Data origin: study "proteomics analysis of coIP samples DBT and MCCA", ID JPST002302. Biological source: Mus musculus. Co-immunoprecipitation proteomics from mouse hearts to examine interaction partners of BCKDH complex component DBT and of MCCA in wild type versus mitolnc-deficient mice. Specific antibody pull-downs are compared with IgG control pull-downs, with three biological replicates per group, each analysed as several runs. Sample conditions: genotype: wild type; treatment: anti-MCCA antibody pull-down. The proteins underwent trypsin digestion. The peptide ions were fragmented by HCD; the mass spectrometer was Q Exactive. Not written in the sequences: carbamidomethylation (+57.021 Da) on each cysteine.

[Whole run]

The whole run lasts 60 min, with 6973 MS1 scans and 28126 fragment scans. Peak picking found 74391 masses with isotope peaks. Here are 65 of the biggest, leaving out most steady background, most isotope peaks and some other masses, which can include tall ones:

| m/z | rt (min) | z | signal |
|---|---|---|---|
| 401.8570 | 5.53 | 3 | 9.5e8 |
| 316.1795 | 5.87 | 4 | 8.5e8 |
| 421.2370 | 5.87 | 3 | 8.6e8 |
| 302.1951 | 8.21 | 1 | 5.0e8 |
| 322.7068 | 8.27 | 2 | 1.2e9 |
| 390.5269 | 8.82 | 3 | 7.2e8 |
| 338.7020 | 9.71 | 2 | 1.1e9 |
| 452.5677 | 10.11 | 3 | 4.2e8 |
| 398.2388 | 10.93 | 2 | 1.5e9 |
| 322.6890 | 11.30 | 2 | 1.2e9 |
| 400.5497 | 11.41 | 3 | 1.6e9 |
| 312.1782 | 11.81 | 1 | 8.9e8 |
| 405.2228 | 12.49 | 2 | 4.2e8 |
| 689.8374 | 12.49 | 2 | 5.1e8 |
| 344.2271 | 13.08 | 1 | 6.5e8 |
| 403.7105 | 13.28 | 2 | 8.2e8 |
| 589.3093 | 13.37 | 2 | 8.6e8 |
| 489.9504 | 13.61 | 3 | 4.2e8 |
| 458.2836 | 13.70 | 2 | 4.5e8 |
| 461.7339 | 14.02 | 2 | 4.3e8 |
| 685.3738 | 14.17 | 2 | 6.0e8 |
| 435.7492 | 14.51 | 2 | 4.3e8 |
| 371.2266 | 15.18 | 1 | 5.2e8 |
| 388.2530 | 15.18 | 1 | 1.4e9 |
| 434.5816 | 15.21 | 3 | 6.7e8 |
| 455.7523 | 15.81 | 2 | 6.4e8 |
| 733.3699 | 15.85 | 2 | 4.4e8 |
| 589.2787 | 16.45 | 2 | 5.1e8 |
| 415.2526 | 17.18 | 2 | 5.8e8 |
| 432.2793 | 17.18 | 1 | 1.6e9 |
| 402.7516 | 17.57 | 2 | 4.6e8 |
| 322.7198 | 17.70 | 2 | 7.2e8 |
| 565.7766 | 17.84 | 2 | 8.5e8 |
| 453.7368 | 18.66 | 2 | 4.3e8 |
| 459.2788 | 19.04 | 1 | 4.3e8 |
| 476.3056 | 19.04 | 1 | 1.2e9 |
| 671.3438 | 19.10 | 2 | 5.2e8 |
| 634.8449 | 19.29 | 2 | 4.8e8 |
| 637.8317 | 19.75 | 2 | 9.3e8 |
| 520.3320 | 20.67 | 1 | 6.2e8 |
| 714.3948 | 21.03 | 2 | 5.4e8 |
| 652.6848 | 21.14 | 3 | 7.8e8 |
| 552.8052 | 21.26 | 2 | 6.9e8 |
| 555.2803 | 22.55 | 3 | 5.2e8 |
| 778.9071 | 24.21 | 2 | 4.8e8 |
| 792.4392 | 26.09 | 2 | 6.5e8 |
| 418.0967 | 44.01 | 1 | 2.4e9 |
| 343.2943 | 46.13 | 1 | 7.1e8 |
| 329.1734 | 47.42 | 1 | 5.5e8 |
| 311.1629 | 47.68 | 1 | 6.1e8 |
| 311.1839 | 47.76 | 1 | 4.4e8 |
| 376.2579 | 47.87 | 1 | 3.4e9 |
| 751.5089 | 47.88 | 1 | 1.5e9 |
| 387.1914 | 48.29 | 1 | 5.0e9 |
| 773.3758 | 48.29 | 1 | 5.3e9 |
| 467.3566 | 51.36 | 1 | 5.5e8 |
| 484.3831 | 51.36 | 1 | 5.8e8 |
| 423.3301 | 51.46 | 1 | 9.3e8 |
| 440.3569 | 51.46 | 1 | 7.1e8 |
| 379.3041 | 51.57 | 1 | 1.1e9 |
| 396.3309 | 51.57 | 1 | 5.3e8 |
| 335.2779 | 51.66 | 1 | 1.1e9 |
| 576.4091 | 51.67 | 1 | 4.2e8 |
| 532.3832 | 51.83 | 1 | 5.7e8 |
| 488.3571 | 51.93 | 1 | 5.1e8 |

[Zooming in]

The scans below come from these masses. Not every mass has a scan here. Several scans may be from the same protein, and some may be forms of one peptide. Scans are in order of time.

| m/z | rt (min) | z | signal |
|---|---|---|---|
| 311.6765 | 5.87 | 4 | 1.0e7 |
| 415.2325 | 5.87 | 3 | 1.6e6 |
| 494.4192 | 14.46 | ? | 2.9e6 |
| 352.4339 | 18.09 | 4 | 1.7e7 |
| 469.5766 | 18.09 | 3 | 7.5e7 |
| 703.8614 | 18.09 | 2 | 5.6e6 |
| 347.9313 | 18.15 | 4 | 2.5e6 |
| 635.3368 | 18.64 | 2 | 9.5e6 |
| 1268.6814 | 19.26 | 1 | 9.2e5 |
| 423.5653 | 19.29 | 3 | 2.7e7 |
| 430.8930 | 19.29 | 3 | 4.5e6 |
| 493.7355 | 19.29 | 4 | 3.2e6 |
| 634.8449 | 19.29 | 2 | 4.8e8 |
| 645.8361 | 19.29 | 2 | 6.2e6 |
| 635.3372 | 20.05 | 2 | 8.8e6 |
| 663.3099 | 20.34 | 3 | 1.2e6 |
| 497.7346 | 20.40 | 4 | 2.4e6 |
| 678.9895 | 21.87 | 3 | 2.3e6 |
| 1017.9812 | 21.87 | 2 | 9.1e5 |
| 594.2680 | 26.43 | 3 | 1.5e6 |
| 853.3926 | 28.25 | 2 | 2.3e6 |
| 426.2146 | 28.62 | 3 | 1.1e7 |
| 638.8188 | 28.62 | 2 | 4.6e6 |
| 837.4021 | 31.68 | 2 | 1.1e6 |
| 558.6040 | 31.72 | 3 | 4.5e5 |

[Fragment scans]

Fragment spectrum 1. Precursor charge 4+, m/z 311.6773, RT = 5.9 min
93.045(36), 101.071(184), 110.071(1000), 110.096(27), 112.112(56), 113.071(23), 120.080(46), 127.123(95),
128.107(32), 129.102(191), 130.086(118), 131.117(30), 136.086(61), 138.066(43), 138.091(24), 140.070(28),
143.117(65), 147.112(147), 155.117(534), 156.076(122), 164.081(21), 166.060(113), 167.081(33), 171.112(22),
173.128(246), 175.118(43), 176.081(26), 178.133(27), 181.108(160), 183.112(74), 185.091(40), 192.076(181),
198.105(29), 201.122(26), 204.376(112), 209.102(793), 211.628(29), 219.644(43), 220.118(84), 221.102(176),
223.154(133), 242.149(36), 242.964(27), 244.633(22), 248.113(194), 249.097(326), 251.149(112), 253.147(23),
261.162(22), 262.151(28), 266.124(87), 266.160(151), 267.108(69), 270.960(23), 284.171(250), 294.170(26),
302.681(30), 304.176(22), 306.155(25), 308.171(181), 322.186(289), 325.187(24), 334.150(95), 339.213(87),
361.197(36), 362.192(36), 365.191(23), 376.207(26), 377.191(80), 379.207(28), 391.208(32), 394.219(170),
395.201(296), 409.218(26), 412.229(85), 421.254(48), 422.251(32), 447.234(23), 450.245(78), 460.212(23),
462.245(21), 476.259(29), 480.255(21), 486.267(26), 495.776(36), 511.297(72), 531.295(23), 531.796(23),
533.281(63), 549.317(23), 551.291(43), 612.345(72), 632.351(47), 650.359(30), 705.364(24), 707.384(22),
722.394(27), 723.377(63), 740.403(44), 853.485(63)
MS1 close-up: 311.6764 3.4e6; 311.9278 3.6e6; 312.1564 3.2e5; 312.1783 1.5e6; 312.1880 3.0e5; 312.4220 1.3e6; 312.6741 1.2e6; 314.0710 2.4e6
Plausible peptides:
1. T[-18.0106]VAHIQTVQHK, probability 85%
2. another sequence or form, probability 15%
Peak annotations: 147.112 [y1], 284.171 [y2], 412.229 [y3], 511.297 [y4], 612.345 [y5], 740.403 [y6], 853.485 [y7], 495.776 [y8^2+], 531.295 [y9^2+], 183.112 [b2], 391.208 [b4], 632.351 [b6], 129.102 [y1-18], 130.086 [y1-17], 266.160 [y2-18], 394.219 [y3-18], 395.201 [y3-17], 198.105 [y3-17^2+], 722.394 [y6-18], 723.377 [y6-17], 362.192 [y6-17^2+], 155.117 [a2], 308.171 [internal VAH], 322.186 [internal AHI], 365.191 [internal VQH], 379.207 [internal HIQ], 421.254 [internal VAHI], 450.245 [internal AHIQ], 480.255 [internal HIQT], 101.071 [immonium Q], 110.071 [immonium H], 531.796 [y9^2+ isotope]

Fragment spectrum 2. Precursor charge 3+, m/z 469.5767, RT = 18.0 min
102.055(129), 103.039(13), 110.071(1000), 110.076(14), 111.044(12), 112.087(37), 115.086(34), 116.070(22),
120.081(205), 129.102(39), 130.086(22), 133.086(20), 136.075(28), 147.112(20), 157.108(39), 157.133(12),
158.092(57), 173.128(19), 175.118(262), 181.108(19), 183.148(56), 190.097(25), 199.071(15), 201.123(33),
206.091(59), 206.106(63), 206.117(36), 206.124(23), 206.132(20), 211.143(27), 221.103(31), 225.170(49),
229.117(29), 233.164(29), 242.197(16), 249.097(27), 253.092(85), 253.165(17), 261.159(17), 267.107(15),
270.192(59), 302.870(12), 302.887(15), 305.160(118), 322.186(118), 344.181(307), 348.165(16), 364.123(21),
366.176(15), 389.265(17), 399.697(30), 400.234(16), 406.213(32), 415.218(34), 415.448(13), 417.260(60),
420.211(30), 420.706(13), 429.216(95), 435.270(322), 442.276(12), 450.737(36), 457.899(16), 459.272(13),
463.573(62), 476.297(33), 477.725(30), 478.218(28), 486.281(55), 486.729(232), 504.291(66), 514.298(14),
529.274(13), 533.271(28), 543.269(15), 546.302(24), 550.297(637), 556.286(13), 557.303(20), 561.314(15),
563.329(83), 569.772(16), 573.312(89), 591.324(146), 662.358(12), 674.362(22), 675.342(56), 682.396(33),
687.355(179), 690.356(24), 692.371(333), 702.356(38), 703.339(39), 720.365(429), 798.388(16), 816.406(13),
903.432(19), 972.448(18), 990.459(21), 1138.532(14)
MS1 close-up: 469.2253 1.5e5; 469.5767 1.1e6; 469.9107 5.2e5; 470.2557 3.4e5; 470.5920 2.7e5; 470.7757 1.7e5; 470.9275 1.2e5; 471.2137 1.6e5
Plausible peptides:
1. RIFSSEHDIFR, probability 99%
Peak annotations: 175.118 [y1], 322.186 [y2], 435.270 [y3], 550.297 [y4], 687.355 [y5], 344.181 [y5^2+], 903.432 [y7], 990.459 [y8], 270.192 [b2], 417.260 [b3], 504.291 [b4], 591.324 [b5], 720.365 [b6], 429.216 [b7^2+], 972.448 [b8], 486.729 [b8^2+], 543.269 [b9^2+], 157.108 [y1-18], 158.092 [y1-17], 305.160 [y2-17], 533.271 [y4-17], 798.388 [y6-18], 399.697 [y6-18^2+], 253.165 [b2-17], 400.234 [b3-17], 486.281 [b4-18], 573.312 [b5-18], 702.356 [b6-18], 703.339 [b6-17], 420.211 [b7-18^2+], 420.706 [b7-17^2+], 477.725 [b8-18^2+], 478.218 [b8-17^2+], 242.197 [a2], 389.265 [a3], 476.297 [a4], 563.329 [a5], 692.371 [a6], 463.573 [precursor-18^3+], 201.123 [internal DI-28], 229.117 [internal DI], 233.164 [internal IF-28], 249.097 [internal EH-18], 253.092 [internal HD], 261.159 [internal IF], 267.107 [internal EH], 366.176 [internal HDI], 102.055 [immonium E], 110.071 [immonium H], 112.087 [immonium R-17], 120.081 [immonium F]

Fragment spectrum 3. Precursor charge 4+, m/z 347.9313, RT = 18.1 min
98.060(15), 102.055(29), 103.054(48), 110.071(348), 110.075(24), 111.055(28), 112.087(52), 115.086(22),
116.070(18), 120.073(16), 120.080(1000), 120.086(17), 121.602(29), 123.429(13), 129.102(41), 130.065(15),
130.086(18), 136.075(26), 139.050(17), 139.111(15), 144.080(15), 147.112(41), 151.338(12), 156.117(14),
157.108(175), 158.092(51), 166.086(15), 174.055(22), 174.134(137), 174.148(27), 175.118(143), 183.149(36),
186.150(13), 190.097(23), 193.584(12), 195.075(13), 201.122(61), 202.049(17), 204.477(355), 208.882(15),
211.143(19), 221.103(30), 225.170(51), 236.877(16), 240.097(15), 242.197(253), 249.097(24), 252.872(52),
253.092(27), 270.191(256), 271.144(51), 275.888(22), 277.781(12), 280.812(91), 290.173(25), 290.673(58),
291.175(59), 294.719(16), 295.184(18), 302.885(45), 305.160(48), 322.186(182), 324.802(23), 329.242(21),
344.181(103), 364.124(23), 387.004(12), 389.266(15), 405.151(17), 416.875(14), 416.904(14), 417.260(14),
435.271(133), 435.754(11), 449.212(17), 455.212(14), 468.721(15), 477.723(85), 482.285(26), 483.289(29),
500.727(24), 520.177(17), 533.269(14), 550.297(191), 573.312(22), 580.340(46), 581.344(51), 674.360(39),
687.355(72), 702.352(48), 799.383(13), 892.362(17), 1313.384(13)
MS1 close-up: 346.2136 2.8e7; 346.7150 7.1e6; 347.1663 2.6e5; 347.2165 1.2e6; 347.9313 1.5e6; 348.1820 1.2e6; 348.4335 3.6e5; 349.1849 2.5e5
Plausible peptides:
1. RIFS[-18.0106]SEHDIFR, probability 35%
2. RIFSS[-18.0106]EHDIFR, probability 35%
3. RIFSSE[-18.0106]HDIFR, probability 15%
Localization is not certain.
Peak annotations (top candidate): 175.118 [y1], 322.186 [y2], 435.271 [y3], 550.297 [y4], 687.355 [y5], 344.181 [y5^2+], 270.191 [b2], 417.260 [b3], 573.312 [b5], 702.352 [b6], 477.723 [b8^2+], 157.108 [y1-18], 158.092 [y1-17], 305.160 [y2-17], 533.269 [y4-17], 468.721 [b8-18^2+], 242.197 [a2], 389.266 [a3], 674.360 [a6], 253.092 [internal HD], 102.055 [immonium E], 110.071 [immonium H], 112.087 [immonium R-17], 120.080 [immonium F]

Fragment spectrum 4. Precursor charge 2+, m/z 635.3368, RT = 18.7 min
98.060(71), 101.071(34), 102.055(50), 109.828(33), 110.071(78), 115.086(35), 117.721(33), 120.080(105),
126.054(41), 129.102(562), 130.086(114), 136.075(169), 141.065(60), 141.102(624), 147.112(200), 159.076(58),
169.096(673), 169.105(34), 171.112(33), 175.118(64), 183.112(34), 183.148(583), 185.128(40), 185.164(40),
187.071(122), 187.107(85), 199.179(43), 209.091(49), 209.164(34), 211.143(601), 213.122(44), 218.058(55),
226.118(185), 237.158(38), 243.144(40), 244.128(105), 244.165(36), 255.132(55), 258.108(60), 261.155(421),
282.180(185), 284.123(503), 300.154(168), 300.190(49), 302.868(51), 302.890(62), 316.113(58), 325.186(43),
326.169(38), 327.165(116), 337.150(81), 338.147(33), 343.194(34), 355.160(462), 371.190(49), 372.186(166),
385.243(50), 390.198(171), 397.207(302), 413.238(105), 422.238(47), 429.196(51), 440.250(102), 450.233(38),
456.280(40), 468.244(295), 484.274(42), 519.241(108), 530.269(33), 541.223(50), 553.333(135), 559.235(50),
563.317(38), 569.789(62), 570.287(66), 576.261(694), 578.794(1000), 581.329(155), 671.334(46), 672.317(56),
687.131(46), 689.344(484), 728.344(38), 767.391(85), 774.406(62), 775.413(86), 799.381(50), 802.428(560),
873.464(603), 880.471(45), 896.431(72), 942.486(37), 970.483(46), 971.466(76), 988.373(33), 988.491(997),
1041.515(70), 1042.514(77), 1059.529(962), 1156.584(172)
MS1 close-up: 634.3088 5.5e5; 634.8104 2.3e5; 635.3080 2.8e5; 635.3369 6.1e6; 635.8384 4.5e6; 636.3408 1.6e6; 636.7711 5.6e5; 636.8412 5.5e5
Plausible peptides:
1. LPAN[+0.9840]ALLGEENK, probability 99%
Peak annotations: 147.112 [y1], 261.155 [y2], 390.198 [y3], 519.241 [y4], 576.261 [y5], 689.344 [y6], 802.428 [y7], 873.464 [y8], 988.491 [y9], 1059.529 [y10], 530.269 [y10^2+], 1156.584 [y11], 578.794 [y11^2+], 211.143 [b2], 282.180 [b3], 397.207 [b4], 468.244 [b5], 581.329 [b6], 880.471 [b9], 129.102 [y1-18], 130.086 [y1-17], 243.144 [y2-18], 244.128 [y2-17], 372.186 [y3-18], 559.235 [y5-17], 671.334 [y6-18], 672.317 [y6-17], 970.483 [y9-18], 971.466 [y9-17], 1041.515 [y10-18], 569.789 [y11-18^2+], 450.233 [b5-18], 563.317 [b6-18], 183.148 [a2], 440.250 [a5], 553.333 [a6], 141.102 [internal PA-28], 159.076 [internal AN[+0.9840]-28], 169.096 [internal PA], 171.112 [internal LG], 185.128 [internal AL], 187.071 [internal AN[+0.9840]], 258.108 [internal AN[+0.9840]A], 284.123 [internal PAN[+0.9840]], 300.154 [internal N[+0.9840]AL], 316.113 [internal GEE], 355.160 [internal PAN[+0.9840]A], 371.190 [internal AN[+0.9840]AL], 413.238 [internal N[+0.9840]ALL], 429.196 [internal LGEE], 102.055 [immonium E], 570.287 [y11-18^2+ isotope], 1042.514 [y10-18 isotope]

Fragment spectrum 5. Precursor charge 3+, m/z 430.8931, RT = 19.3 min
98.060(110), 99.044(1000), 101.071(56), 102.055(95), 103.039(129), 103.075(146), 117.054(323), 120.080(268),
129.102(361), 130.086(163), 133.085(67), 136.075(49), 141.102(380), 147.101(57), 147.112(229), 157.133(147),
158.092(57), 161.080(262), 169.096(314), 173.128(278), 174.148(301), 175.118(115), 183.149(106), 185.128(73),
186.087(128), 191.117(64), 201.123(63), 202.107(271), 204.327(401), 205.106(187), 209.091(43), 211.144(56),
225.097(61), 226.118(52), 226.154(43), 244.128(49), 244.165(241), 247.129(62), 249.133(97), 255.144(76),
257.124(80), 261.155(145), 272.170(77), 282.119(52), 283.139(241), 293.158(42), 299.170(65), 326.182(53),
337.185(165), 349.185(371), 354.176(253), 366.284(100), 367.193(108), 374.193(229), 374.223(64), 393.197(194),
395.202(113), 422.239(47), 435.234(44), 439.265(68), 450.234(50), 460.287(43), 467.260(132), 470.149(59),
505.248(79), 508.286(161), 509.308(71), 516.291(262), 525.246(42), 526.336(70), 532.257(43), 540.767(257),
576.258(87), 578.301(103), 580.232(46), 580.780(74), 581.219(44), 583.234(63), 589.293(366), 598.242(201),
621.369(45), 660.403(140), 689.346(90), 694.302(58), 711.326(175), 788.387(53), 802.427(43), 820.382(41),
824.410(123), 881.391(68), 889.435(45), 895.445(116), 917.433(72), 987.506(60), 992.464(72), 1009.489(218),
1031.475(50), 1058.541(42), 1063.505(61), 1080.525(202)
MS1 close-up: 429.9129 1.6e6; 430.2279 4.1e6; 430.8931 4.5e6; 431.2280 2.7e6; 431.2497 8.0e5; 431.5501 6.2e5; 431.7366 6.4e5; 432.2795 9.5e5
Against scan 4, the neutral mass is about 21.00 Da heavier. Shared peaks include that scan's b2, y1 and y2. Shifted by that mass, divided by the ion's charge: that scan's y9 to 1009.489, y10 to 1080.525, y10^2+ to 540.767, y11^2+ to 589.293.
Plausible peptides:
1. LPANALLGEENK plus a sodium ion in place of a proton (+21.982 Da), site not determined, probability 90%
Peak annotations: 147.112 [y1], 261.155 [y2], 598.242 [y5], 711.326 [y6], 824.410 [y7], 895.445 [y8], 1009.489 [y9], 505.248 [y9^2+], 1080.525 [y10], 540.767 [y10^2+], 589.293 [y11^2+], 393.197 [y11^3+], 211.144 [b2], 467.260 [b5], 129.102 [y1-18], 130.086 [y1-17], 244.128 [y2-17], 580.232 [y5-18], 581.219 [y5-17], 694.302 [y6-17], 992.464 [y9-17], 1063.505 [y10-17], 532.257 [y10-17^2+], 580.780 [y11-17^2+], 450.234 [b5-17], 183.149 [a2], 439.265 [a5], 257.124 [internal ANA], 283.139 [internal PAN], 299.170 [internal NAL], 354.176 [internal PANA], 102.055 [immonium E]

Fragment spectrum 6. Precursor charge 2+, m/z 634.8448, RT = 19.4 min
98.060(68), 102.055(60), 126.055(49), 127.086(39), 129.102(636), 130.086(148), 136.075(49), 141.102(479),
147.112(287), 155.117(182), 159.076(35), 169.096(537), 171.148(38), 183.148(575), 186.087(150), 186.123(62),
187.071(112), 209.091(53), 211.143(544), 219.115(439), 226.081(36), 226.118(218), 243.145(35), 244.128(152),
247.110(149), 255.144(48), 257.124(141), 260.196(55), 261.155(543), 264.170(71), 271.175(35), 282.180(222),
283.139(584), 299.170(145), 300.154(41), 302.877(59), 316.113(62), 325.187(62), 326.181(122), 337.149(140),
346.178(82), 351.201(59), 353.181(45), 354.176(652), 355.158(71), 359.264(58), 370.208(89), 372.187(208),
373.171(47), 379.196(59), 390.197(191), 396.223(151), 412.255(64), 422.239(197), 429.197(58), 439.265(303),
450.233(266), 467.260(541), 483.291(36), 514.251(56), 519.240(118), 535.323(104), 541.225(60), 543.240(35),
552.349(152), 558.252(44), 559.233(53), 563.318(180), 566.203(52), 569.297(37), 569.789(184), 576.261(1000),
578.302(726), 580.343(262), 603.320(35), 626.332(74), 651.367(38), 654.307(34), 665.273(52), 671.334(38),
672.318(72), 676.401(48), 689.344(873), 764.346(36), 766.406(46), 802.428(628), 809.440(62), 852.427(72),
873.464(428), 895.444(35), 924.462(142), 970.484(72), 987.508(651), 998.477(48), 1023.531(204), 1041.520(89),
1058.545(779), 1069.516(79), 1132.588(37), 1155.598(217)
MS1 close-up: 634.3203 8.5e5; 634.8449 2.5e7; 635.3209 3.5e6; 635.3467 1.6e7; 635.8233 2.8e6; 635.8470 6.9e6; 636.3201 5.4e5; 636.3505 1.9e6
Against scan 4, the neutral mass is about 0.98 Da lighter. Shared peaks include scan 4's y1, y2, y3, y4, y5, y6, y7 and y8. Shifted by that mass: that scan's b4 to 396.223, b5 to 467.260, b6 to 580.343, y9 to 987.508, y10 to 1058.545.
Plausible peptides:
1. LPANALLGEENK, probability 99%
Peak annotations: 147.112 [y1], 261.155 [y2], 390.197 [y3], 519.240 [y4], 576.261 [y5], 689.344 [y6], 802.428 [y7], 873.464 [y8], 987.508 [y9], 1058.545 [y10], 1155.598 [y11], 578.302 [y11^2+], 211.143 [b2], 282.180 [b3], 396.223 [b4], 467.260 [b5], 580.343 [b6], 129.102 [y1-18], 130.086 [y1-17], 243.145 [y2-18], 244.128 [y2-17], 372.187 [y3-18], 373.171 [y3-17], 558.252 [y5-18], 559.233 [y5-17], 671.334 [y6-18], 672.318 [y6-17], 970.484 [y9-17], 1041.520 [y10-17], 569.297 [y11-18^2+], 569.789 [y11-17^2+], 264.170 [b3-18], 379.196 [b4-17], 450.233 [b5-17], 563.318 [b6-17], 676.401 [b7-17], 183.148 [a2], 439.265 [a5], 552.349 [a6], 626.332 [precursor-17^2+], 141.102 [internal PA-28], 159.076 [internal GE-28], 169.096 [internal PA], 186.087 [internal AN], 187.071 [internal GE], 257.124 [internal ANA], 283.139 [internal PAN], 299.170 [internal NAL], 300.154 [internal LGE], 316.113 [internal GEE], 354.176 [internal PANA], 370.208 [internal ANAL], 412.255 [internal NALL], 429.197 [internal LGEE], 102.055 [immonium E]
Probably co-isolated: M[+15.9949]VVDSAYEVIK (2+, m/z 635.32): 247.110 [b2], 260.196 [y2], 346.178 [b3], 359.264 [y3], 651.367 [y5], 809.440 [y7], 924.462 [y8], 1023.531 [y9]

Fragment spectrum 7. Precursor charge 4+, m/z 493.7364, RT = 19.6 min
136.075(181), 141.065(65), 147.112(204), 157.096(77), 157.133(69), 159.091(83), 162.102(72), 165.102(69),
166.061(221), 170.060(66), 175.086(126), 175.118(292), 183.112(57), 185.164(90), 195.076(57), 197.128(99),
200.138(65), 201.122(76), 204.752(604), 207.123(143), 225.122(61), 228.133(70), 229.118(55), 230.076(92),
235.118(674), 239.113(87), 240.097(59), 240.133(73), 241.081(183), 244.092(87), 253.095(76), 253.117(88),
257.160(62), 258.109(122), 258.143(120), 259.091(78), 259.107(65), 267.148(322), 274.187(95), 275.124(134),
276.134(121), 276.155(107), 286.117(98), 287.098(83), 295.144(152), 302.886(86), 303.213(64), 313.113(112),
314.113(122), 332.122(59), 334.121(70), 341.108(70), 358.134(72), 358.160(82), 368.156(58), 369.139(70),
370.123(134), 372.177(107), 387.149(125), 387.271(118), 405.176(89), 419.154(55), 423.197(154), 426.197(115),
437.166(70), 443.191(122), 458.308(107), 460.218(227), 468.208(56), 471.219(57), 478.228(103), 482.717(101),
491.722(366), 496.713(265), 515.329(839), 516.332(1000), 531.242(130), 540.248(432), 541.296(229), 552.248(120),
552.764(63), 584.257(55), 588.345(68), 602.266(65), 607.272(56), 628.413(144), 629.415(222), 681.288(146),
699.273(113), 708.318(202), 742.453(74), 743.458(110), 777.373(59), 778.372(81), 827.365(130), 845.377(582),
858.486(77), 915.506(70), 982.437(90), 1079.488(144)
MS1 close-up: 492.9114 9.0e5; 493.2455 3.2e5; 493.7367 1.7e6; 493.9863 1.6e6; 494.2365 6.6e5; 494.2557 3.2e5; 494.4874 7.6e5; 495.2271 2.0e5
Plausible peptides:
1. FFQEEVIPHHTEW[+15.9949]EK, probability 90%
Peak annotations: 147.112 [y1], 276.155 [y2], 478.228 [y3], 607.272 [y4], 708.318 [y5], 845.377 [y6], 982.437 [y7], 491.722 [y7^2+], 1079.488 [y8], 540.248 [y8^2+], 295.144 [b2], 423.197 [b3], 552.248 [b4], 681.288 [b5], 258.143 [y2-18], 460.218 [y3-18], 827.365 [y6-18], 482.717 [y7-18^2+], 531.242 [y8-18^2+], 267.148 [a2], 358.160 [internal EEV], 368.156 [internal HTE], 369.139 [internal QEE-18], 372.177 [internal PHH], 387.149 [internal QEE], 405.176 [internal FQE], 602.266 [internal PHHTE], 159.091 [immonium W]

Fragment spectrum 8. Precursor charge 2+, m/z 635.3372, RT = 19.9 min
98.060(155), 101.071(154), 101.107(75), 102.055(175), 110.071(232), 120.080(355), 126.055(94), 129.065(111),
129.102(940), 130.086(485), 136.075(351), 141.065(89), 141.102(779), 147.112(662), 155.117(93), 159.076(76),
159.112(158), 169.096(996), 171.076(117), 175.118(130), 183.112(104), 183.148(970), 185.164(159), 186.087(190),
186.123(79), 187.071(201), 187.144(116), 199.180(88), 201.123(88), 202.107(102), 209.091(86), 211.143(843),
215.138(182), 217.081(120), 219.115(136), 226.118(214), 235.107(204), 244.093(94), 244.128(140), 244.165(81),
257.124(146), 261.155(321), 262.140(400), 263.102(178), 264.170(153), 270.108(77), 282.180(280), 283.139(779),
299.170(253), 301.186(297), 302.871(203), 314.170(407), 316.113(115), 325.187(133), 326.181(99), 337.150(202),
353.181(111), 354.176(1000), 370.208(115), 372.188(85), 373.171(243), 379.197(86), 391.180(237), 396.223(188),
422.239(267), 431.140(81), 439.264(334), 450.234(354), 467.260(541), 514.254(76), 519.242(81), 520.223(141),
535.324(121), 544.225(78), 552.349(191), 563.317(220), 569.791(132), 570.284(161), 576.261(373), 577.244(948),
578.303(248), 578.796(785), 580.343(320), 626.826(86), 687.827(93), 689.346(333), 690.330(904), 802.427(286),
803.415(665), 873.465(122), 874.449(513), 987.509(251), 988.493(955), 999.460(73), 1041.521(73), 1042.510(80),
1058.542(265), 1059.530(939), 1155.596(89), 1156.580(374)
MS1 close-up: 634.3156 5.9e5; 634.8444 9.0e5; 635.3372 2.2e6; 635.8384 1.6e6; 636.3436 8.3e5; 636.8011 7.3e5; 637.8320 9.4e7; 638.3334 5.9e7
The same precursor as scan 4. A modification may sit on another residue here, which would move the fragments between the two sites. Shared peaks include that scan's b2, b3, y1, y9, y10, y11 and y11^2+.
Plausible peptides:
1. LPANALLGEEN[+0.9840]K, probability 95%
Peak annotations: 147.112 [y1], 262.140 [y2], 391.180 [y3], 520.223 [y4], 577.244 [y5], 690.330 [y6], 803.415 [y7], 874.449 [y8], 988.493 [y9], 1059.530 [y10], 1156.580 [y11], 578.796 [y11^2+], 211.143 [b2], 282.180 [b3], 396.223 [b4], 467.260 [b5], 580.343 [b6], 129.102 [y1-18], 130.086 [y1-17], 244.128 [y2-18], 373.171 [y3-18], 1041.521 [y10-18], 1042.510 [y10-17], 569.791 [y11-18^2+], 570.284 [y11-17^2+], 264.170 [b3-18], 379.197 [b4-17], 450.234 [b5-17], 563.317 [b6-17], 183.148 [a2], 439.264 [a5], 552.349 [a6], 626.826 [precursor-17^2+], 141.102 [internal PA-28], 159.076 [internal GE-28], 169.096 [internal PA], 186.087 [internal AN], 187.071 [internal GE], 257.124 [internal ANA], 283.139 [internal PAN], 299.170 [internal NAL], 316.113 [internal GEE], 354.176 [internal PANA], 370.208 [internal ANAL], 431.140 [internal GEEN[+0.9840]], 101.107 [immonium K], 102.055 [immonium E]

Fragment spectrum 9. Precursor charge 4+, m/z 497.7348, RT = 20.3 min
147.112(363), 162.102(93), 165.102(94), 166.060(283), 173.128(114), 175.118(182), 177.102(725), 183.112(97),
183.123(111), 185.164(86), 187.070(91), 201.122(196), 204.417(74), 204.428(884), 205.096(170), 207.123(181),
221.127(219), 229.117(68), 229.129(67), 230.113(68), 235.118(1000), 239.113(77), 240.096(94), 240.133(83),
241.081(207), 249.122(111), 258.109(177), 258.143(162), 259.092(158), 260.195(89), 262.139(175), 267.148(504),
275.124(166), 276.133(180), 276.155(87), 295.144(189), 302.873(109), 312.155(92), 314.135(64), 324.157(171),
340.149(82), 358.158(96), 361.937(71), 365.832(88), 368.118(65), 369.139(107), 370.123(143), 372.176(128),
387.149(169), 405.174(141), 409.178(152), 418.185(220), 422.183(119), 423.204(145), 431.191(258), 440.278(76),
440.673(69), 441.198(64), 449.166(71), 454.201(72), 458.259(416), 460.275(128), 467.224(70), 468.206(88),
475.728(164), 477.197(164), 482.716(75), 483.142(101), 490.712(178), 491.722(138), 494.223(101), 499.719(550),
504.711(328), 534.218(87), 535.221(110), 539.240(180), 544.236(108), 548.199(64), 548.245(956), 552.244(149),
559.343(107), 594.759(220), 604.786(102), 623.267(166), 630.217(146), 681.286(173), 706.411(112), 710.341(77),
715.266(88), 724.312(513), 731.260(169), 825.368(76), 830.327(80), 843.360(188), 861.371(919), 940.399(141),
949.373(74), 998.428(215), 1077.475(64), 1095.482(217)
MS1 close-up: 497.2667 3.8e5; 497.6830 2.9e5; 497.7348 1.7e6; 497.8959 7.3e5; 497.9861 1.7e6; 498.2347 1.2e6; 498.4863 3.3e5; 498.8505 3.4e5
Relative to scan 7, the neutral mass is about 15.99 Da heavier. Recurring here: scan 7's b2, b3, b4, b5, y1 and y2. Shifted by that mass: that scan's y3 to 494.223, y4 to 623.267, y5 to 724.312, y6 to 861.371, y7 to 998.428.
Plausible peptides:
1. FFQEEVIPHHTEW[+31.9898]EK, probability 90%
Peak annotations: 147.112 [y1], 276.155 [y2], 494.223 [y3], 623.267 [y4], 724.312 [y5], 861.371 [y6], 431.191 [y6^2+], 998.428 [y7], 499.719 [y7^2+], 1095.482 [y8], 548.245 [y8^2+], 365.832 [y8^3+], 604.786 [y9^2+], 295.144 [b2], 423.204 [b3], 552.244 [b4], 681.286 [b5], 258.143 [y2-18], 477.197 [y3-17], 843.360 [y6-18], 422.183 [y6-18^2+], 490.712 [y7-18^2+], 1077.475 [y8-18], 539.240 [y8-18^2+], 535.221 [b4-17], 267.148 [a2], 340.149 [internal EEV-18], 358.158 [internal EEV], 369.139 [internal QEE-18], 372.176 [internal PHH], 387.149 [internal QEE], 405.174 [internal FQE], 449.166 [internal TEW[+31.9898]], 534.218 [internal FQEE]

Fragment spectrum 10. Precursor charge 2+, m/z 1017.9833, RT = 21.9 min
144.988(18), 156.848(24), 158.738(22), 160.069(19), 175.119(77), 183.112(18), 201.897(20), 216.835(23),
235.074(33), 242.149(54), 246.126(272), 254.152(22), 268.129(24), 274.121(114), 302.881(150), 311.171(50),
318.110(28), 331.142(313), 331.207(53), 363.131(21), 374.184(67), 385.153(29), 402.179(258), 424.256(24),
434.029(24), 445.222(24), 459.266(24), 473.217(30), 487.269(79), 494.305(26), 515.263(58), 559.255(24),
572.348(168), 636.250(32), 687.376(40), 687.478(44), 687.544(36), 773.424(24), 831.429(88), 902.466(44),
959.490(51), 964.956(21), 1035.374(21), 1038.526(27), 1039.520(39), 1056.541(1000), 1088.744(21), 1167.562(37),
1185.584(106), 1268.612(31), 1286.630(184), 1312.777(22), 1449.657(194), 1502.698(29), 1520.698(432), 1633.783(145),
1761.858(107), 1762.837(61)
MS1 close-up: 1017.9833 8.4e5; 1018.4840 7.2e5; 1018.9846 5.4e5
Plausible peptides:
1. CIGAIAM[+31.9898]TEPGAGSDLQGVR, probability 90%
Peak annotations: 175.119 [y1], 331.207 [y3], 459.266 [y4], 572.348 [y5], 687.376 [y6], 831.429 [y8], 902.466 [y9], 959.490 [y10], 1056.541 [y11], 1185.584 [y12], 1286.630 [y13], 1449.657 [y14], 1520.698 [y15], 1633.783 [y16], 274.121 [b2], 331.142 [b3], 402.179 [b4], 515.263 [b5], 1038.526 [y11-18], 1039.520 [y11-17], 1167.562 [y12-18], 1268.612 [y13-18], 1502.698 [y15-18], 246.126 [a2], 374.184 [a4], 487.269 [a5], 235.074 [internal AM[+31.9898]], 242.149 [internal LQ]

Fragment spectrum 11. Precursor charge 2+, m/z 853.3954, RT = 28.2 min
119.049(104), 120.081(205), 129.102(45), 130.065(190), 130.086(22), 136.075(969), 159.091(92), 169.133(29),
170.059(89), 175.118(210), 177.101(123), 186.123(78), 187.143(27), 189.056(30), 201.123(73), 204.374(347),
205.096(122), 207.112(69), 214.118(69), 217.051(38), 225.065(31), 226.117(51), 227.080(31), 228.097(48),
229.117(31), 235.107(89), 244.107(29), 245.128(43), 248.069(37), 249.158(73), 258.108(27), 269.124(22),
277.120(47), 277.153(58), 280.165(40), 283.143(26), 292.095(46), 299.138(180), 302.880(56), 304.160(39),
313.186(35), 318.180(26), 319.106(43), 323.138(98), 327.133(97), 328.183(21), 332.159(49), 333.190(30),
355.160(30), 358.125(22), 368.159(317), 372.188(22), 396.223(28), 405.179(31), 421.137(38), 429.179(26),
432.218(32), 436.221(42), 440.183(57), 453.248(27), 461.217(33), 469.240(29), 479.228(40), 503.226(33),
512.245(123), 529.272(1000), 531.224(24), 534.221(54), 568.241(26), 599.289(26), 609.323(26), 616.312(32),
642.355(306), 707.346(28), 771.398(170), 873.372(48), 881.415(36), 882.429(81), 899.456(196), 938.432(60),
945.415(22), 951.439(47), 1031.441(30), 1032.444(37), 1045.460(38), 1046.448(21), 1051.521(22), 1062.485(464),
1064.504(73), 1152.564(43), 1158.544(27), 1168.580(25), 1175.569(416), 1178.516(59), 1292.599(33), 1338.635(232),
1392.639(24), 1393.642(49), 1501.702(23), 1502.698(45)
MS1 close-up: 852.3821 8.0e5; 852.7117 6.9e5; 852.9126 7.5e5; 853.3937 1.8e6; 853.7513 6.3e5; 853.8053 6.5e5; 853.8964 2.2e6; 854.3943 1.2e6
Plausible peptides:
1. GFYYLM[+31.9898]QELPQER, probability 90%
Peak annotations: 175.118 [y1], 304.160 [y2], 432.218 [y3], 529.272 [y4], 642.355 [y5], 771.398 [y6], 899.456 [y7], 1062.485 [y8], 1175.569 [y9], 1338.635 [y10], 1501.702 [y11], 205.096 [b2], 368.159 [b3], 531.224 [b4], 512.245 [y4-17], 882.429 [y7-17], 1045.460 [y8-17], 1158.544 [y9-17], 177.101 [a2], 503.226 [a4], 226.117 [internal PQ], 249.158 [internal YL-28], 258.108 [internal QE], 277.120 [internal LM[+31.9898]], 277.153 [internal YL], 292.095 [internal M[+31.9898]Q], 299.138 [internal YY-28], 327.133 [internal YY], 355.160 [internal PQE], 405.179 [internal LM[+31.9898]Q], 421.137 [internal M[+31.9898]QE], 440.183 [internal YLM[+31.9898]], 534.221 [internal LM[+31.9898]QE], 568.241 [internal YLM[+31.9898]Q], 120.081 [immonium F], 136.075 [immonium Y]

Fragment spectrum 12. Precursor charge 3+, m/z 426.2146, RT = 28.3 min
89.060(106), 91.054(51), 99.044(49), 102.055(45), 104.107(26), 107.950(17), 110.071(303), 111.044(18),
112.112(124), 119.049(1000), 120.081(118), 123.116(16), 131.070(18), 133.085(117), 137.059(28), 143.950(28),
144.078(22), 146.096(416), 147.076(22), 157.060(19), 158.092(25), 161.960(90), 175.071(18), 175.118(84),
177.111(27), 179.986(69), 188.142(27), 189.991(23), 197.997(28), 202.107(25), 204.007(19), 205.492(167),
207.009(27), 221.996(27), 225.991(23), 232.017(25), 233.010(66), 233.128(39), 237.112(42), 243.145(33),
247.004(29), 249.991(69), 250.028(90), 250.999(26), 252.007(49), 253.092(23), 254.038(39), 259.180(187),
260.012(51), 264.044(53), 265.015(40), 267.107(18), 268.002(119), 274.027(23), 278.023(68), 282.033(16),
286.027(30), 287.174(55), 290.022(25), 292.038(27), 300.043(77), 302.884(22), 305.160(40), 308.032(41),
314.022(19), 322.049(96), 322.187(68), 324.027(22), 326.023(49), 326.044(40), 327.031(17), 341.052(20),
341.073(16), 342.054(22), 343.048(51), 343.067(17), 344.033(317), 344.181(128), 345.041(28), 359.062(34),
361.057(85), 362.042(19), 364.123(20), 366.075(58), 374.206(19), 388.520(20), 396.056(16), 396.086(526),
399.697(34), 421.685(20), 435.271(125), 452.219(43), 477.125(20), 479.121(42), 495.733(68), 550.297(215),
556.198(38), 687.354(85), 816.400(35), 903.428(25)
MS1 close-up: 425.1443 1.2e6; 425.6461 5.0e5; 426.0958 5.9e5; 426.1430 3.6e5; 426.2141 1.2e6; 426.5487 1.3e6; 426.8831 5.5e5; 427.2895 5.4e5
Compared with scan 2, the neutral mass is about 130.09 Da lighter. Shared peaks include scan 2's y1, y2, y3, y4, y5, y5^2+ and y7. Moved by the same mass, divided by the ion's charge: that scan's b3 to 287.174 (b2 here), b4 to 374.206 (b3 here), b8^2+ to 421.685 (b7^2+ here).
Plausible peptides:
1. [+26.0157]-IFSSEHDIFR, probability 85%
2. another sequence or form, probability 15%
Peak annotations: 175.118 [y1], 322.187 [y2], 435.271 [y3], 550.297 [y4], 687.354 [y5], 344.181 [y5^2+], 816.400 [y6], 903.428 [y7], 452.219 [y7^2+], 495.733 [y8^2+], 287.174 [b2], 374.206 [b3], 421.685 [b7^2+], 158.092 [y1-17], 305.160 [y2-17], 399.697 [y6-18^2+], 112.112 [a1], 259.180 [a2], 102.055 [immonium E], 110.071 [immonium H], 120.081 [immonium F]

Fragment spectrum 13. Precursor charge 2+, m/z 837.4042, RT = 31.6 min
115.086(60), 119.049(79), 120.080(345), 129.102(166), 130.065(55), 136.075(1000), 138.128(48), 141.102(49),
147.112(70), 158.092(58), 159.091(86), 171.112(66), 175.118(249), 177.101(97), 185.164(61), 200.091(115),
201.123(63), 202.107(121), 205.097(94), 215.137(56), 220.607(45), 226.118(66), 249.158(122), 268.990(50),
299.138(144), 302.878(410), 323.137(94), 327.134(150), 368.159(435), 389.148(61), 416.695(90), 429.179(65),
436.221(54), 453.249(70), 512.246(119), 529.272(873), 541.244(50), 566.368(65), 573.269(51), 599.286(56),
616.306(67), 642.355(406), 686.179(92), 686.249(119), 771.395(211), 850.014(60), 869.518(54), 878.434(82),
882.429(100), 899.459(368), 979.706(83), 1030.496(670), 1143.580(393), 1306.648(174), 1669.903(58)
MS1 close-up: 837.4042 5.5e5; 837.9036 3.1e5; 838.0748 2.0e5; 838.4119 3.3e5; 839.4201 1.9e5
Compared with scan 11, the neutral mass is about 31.98 Da lighter. Recurring here: scan 11's b2, b3, y1, y4, y5, y6 and y7. Shifted by that mass: that scan's y8 to 1030.496, y9 to 1143.580, y10 to 1306.648.
Plausible peptides:
1. GFYYLMQELPQER, probability 99%
Peak annotations: 175.118 [y1], 529.272 [y4], 642.355 [y5], 771.395 [y6], 899.459 [y7], 1030.496 [y8], 1143.580 [y9], 1306.648 [y10], 205.097 [b2], 368.159 [b3], 158.092 [y1-17], 512.246 [y4-17], 882.429 [y7-17], 177.101 [a2], 226.118 [internal PQ], 299.138 [internal YY-28], 327.134 [internal YY], 389.148 [internal MQE], 120.080 [immonium F], 136.075 [immonium Y]

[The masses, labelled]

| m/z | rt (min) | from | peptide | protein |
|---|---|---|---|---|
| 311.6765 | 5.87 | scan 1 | T[-18.0106]VAHIQTVQHK | Acadl |
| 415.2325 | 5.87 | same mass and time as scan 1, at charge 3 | T[-18.0106]VAHIQTVQHK | Acadl |
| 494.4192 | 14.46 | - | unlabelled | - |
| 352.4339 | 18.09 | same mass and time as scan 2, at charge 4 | RIFSSEHDIFR | Acadl |
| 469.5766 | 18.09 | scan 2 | RIFSSEHDIFR | Acadl |
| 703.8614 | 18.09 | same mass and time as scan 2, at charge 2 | RIFSSEHDIFR | Acadl |
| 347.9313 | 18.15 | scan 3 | RIFS[-18.0106]SEHDIFR (site uncertain) | Acadl |
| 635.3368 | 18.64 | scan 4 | LPAN[+0.9840]ALLGEENK | Acadl |
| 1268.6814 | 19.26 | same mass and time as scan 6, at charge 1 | LPANALLGEENK | Acadl |
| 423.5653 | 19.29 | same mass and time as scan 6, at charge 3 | LPANALLGEENK | Acadl |
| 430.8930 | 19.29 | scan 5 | LPANALLGEENK with a sodium ion in place of a proton (+21.982 Da) (unlocalised) | Acadl |
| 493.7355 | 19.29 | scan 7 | FFQEEVIPHHTEW[+15.9949]EK | Acadl |
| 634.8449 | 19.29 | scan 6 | LPANALLGEENK | Acadl |
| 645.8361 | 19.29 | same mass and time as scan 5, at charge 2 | LPANALLGEENK with a sodium ion in place of a proton (+21.982 Da) (unlocalised) | Acadl |
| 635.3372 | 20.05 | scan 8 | LPANALLGEEN[+0.9840]K | Acadl |
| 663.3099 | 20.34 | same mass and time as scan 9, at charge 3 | FFQEEVIPHHTEW[+31.9898]EK | Acadl |
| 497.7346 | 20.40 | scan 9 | FFQEEVIPHHTEW[+31.9898]EK | Acadl |
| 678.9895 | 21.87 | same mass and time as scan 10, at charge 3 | CIGAIAM[+31.9898]TEPGAGSDLQGVR | Acadl |
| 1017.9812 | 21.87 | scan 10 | CIGAIAM[+31.9898]TEPGAGSDLQGVR | Acadl |
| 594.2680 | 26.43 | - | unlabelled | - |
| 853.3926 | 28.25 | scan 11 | GFYYLM[+31.9898]QELPQER | Acadl |
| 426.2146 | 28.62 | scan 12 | [+26.0157]-IFSSEHDIFR | Acadl |
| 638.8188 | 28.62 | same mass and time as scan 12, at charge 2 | [+26.0157]-IFSSEHDIFR | Acadl |
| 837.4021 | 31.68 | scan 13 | GFYYLMQELPQER | Acadl |
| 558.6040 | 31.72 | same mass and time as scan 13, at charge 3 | GFYYLMQELPQER | Acadl |

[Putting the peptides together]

- Scans 1, 2, 3, 4, 5, 6, 7, 8, 9, 10, 11, 12 and 13: 7 peptides of Long-chain specific acyl-CoA dehydrogenase, mitochondrial (Acadl, P51174). These scans cover residues 51-61, 67-81, 166-185, 268-292 and 323-333 of its 430 residues.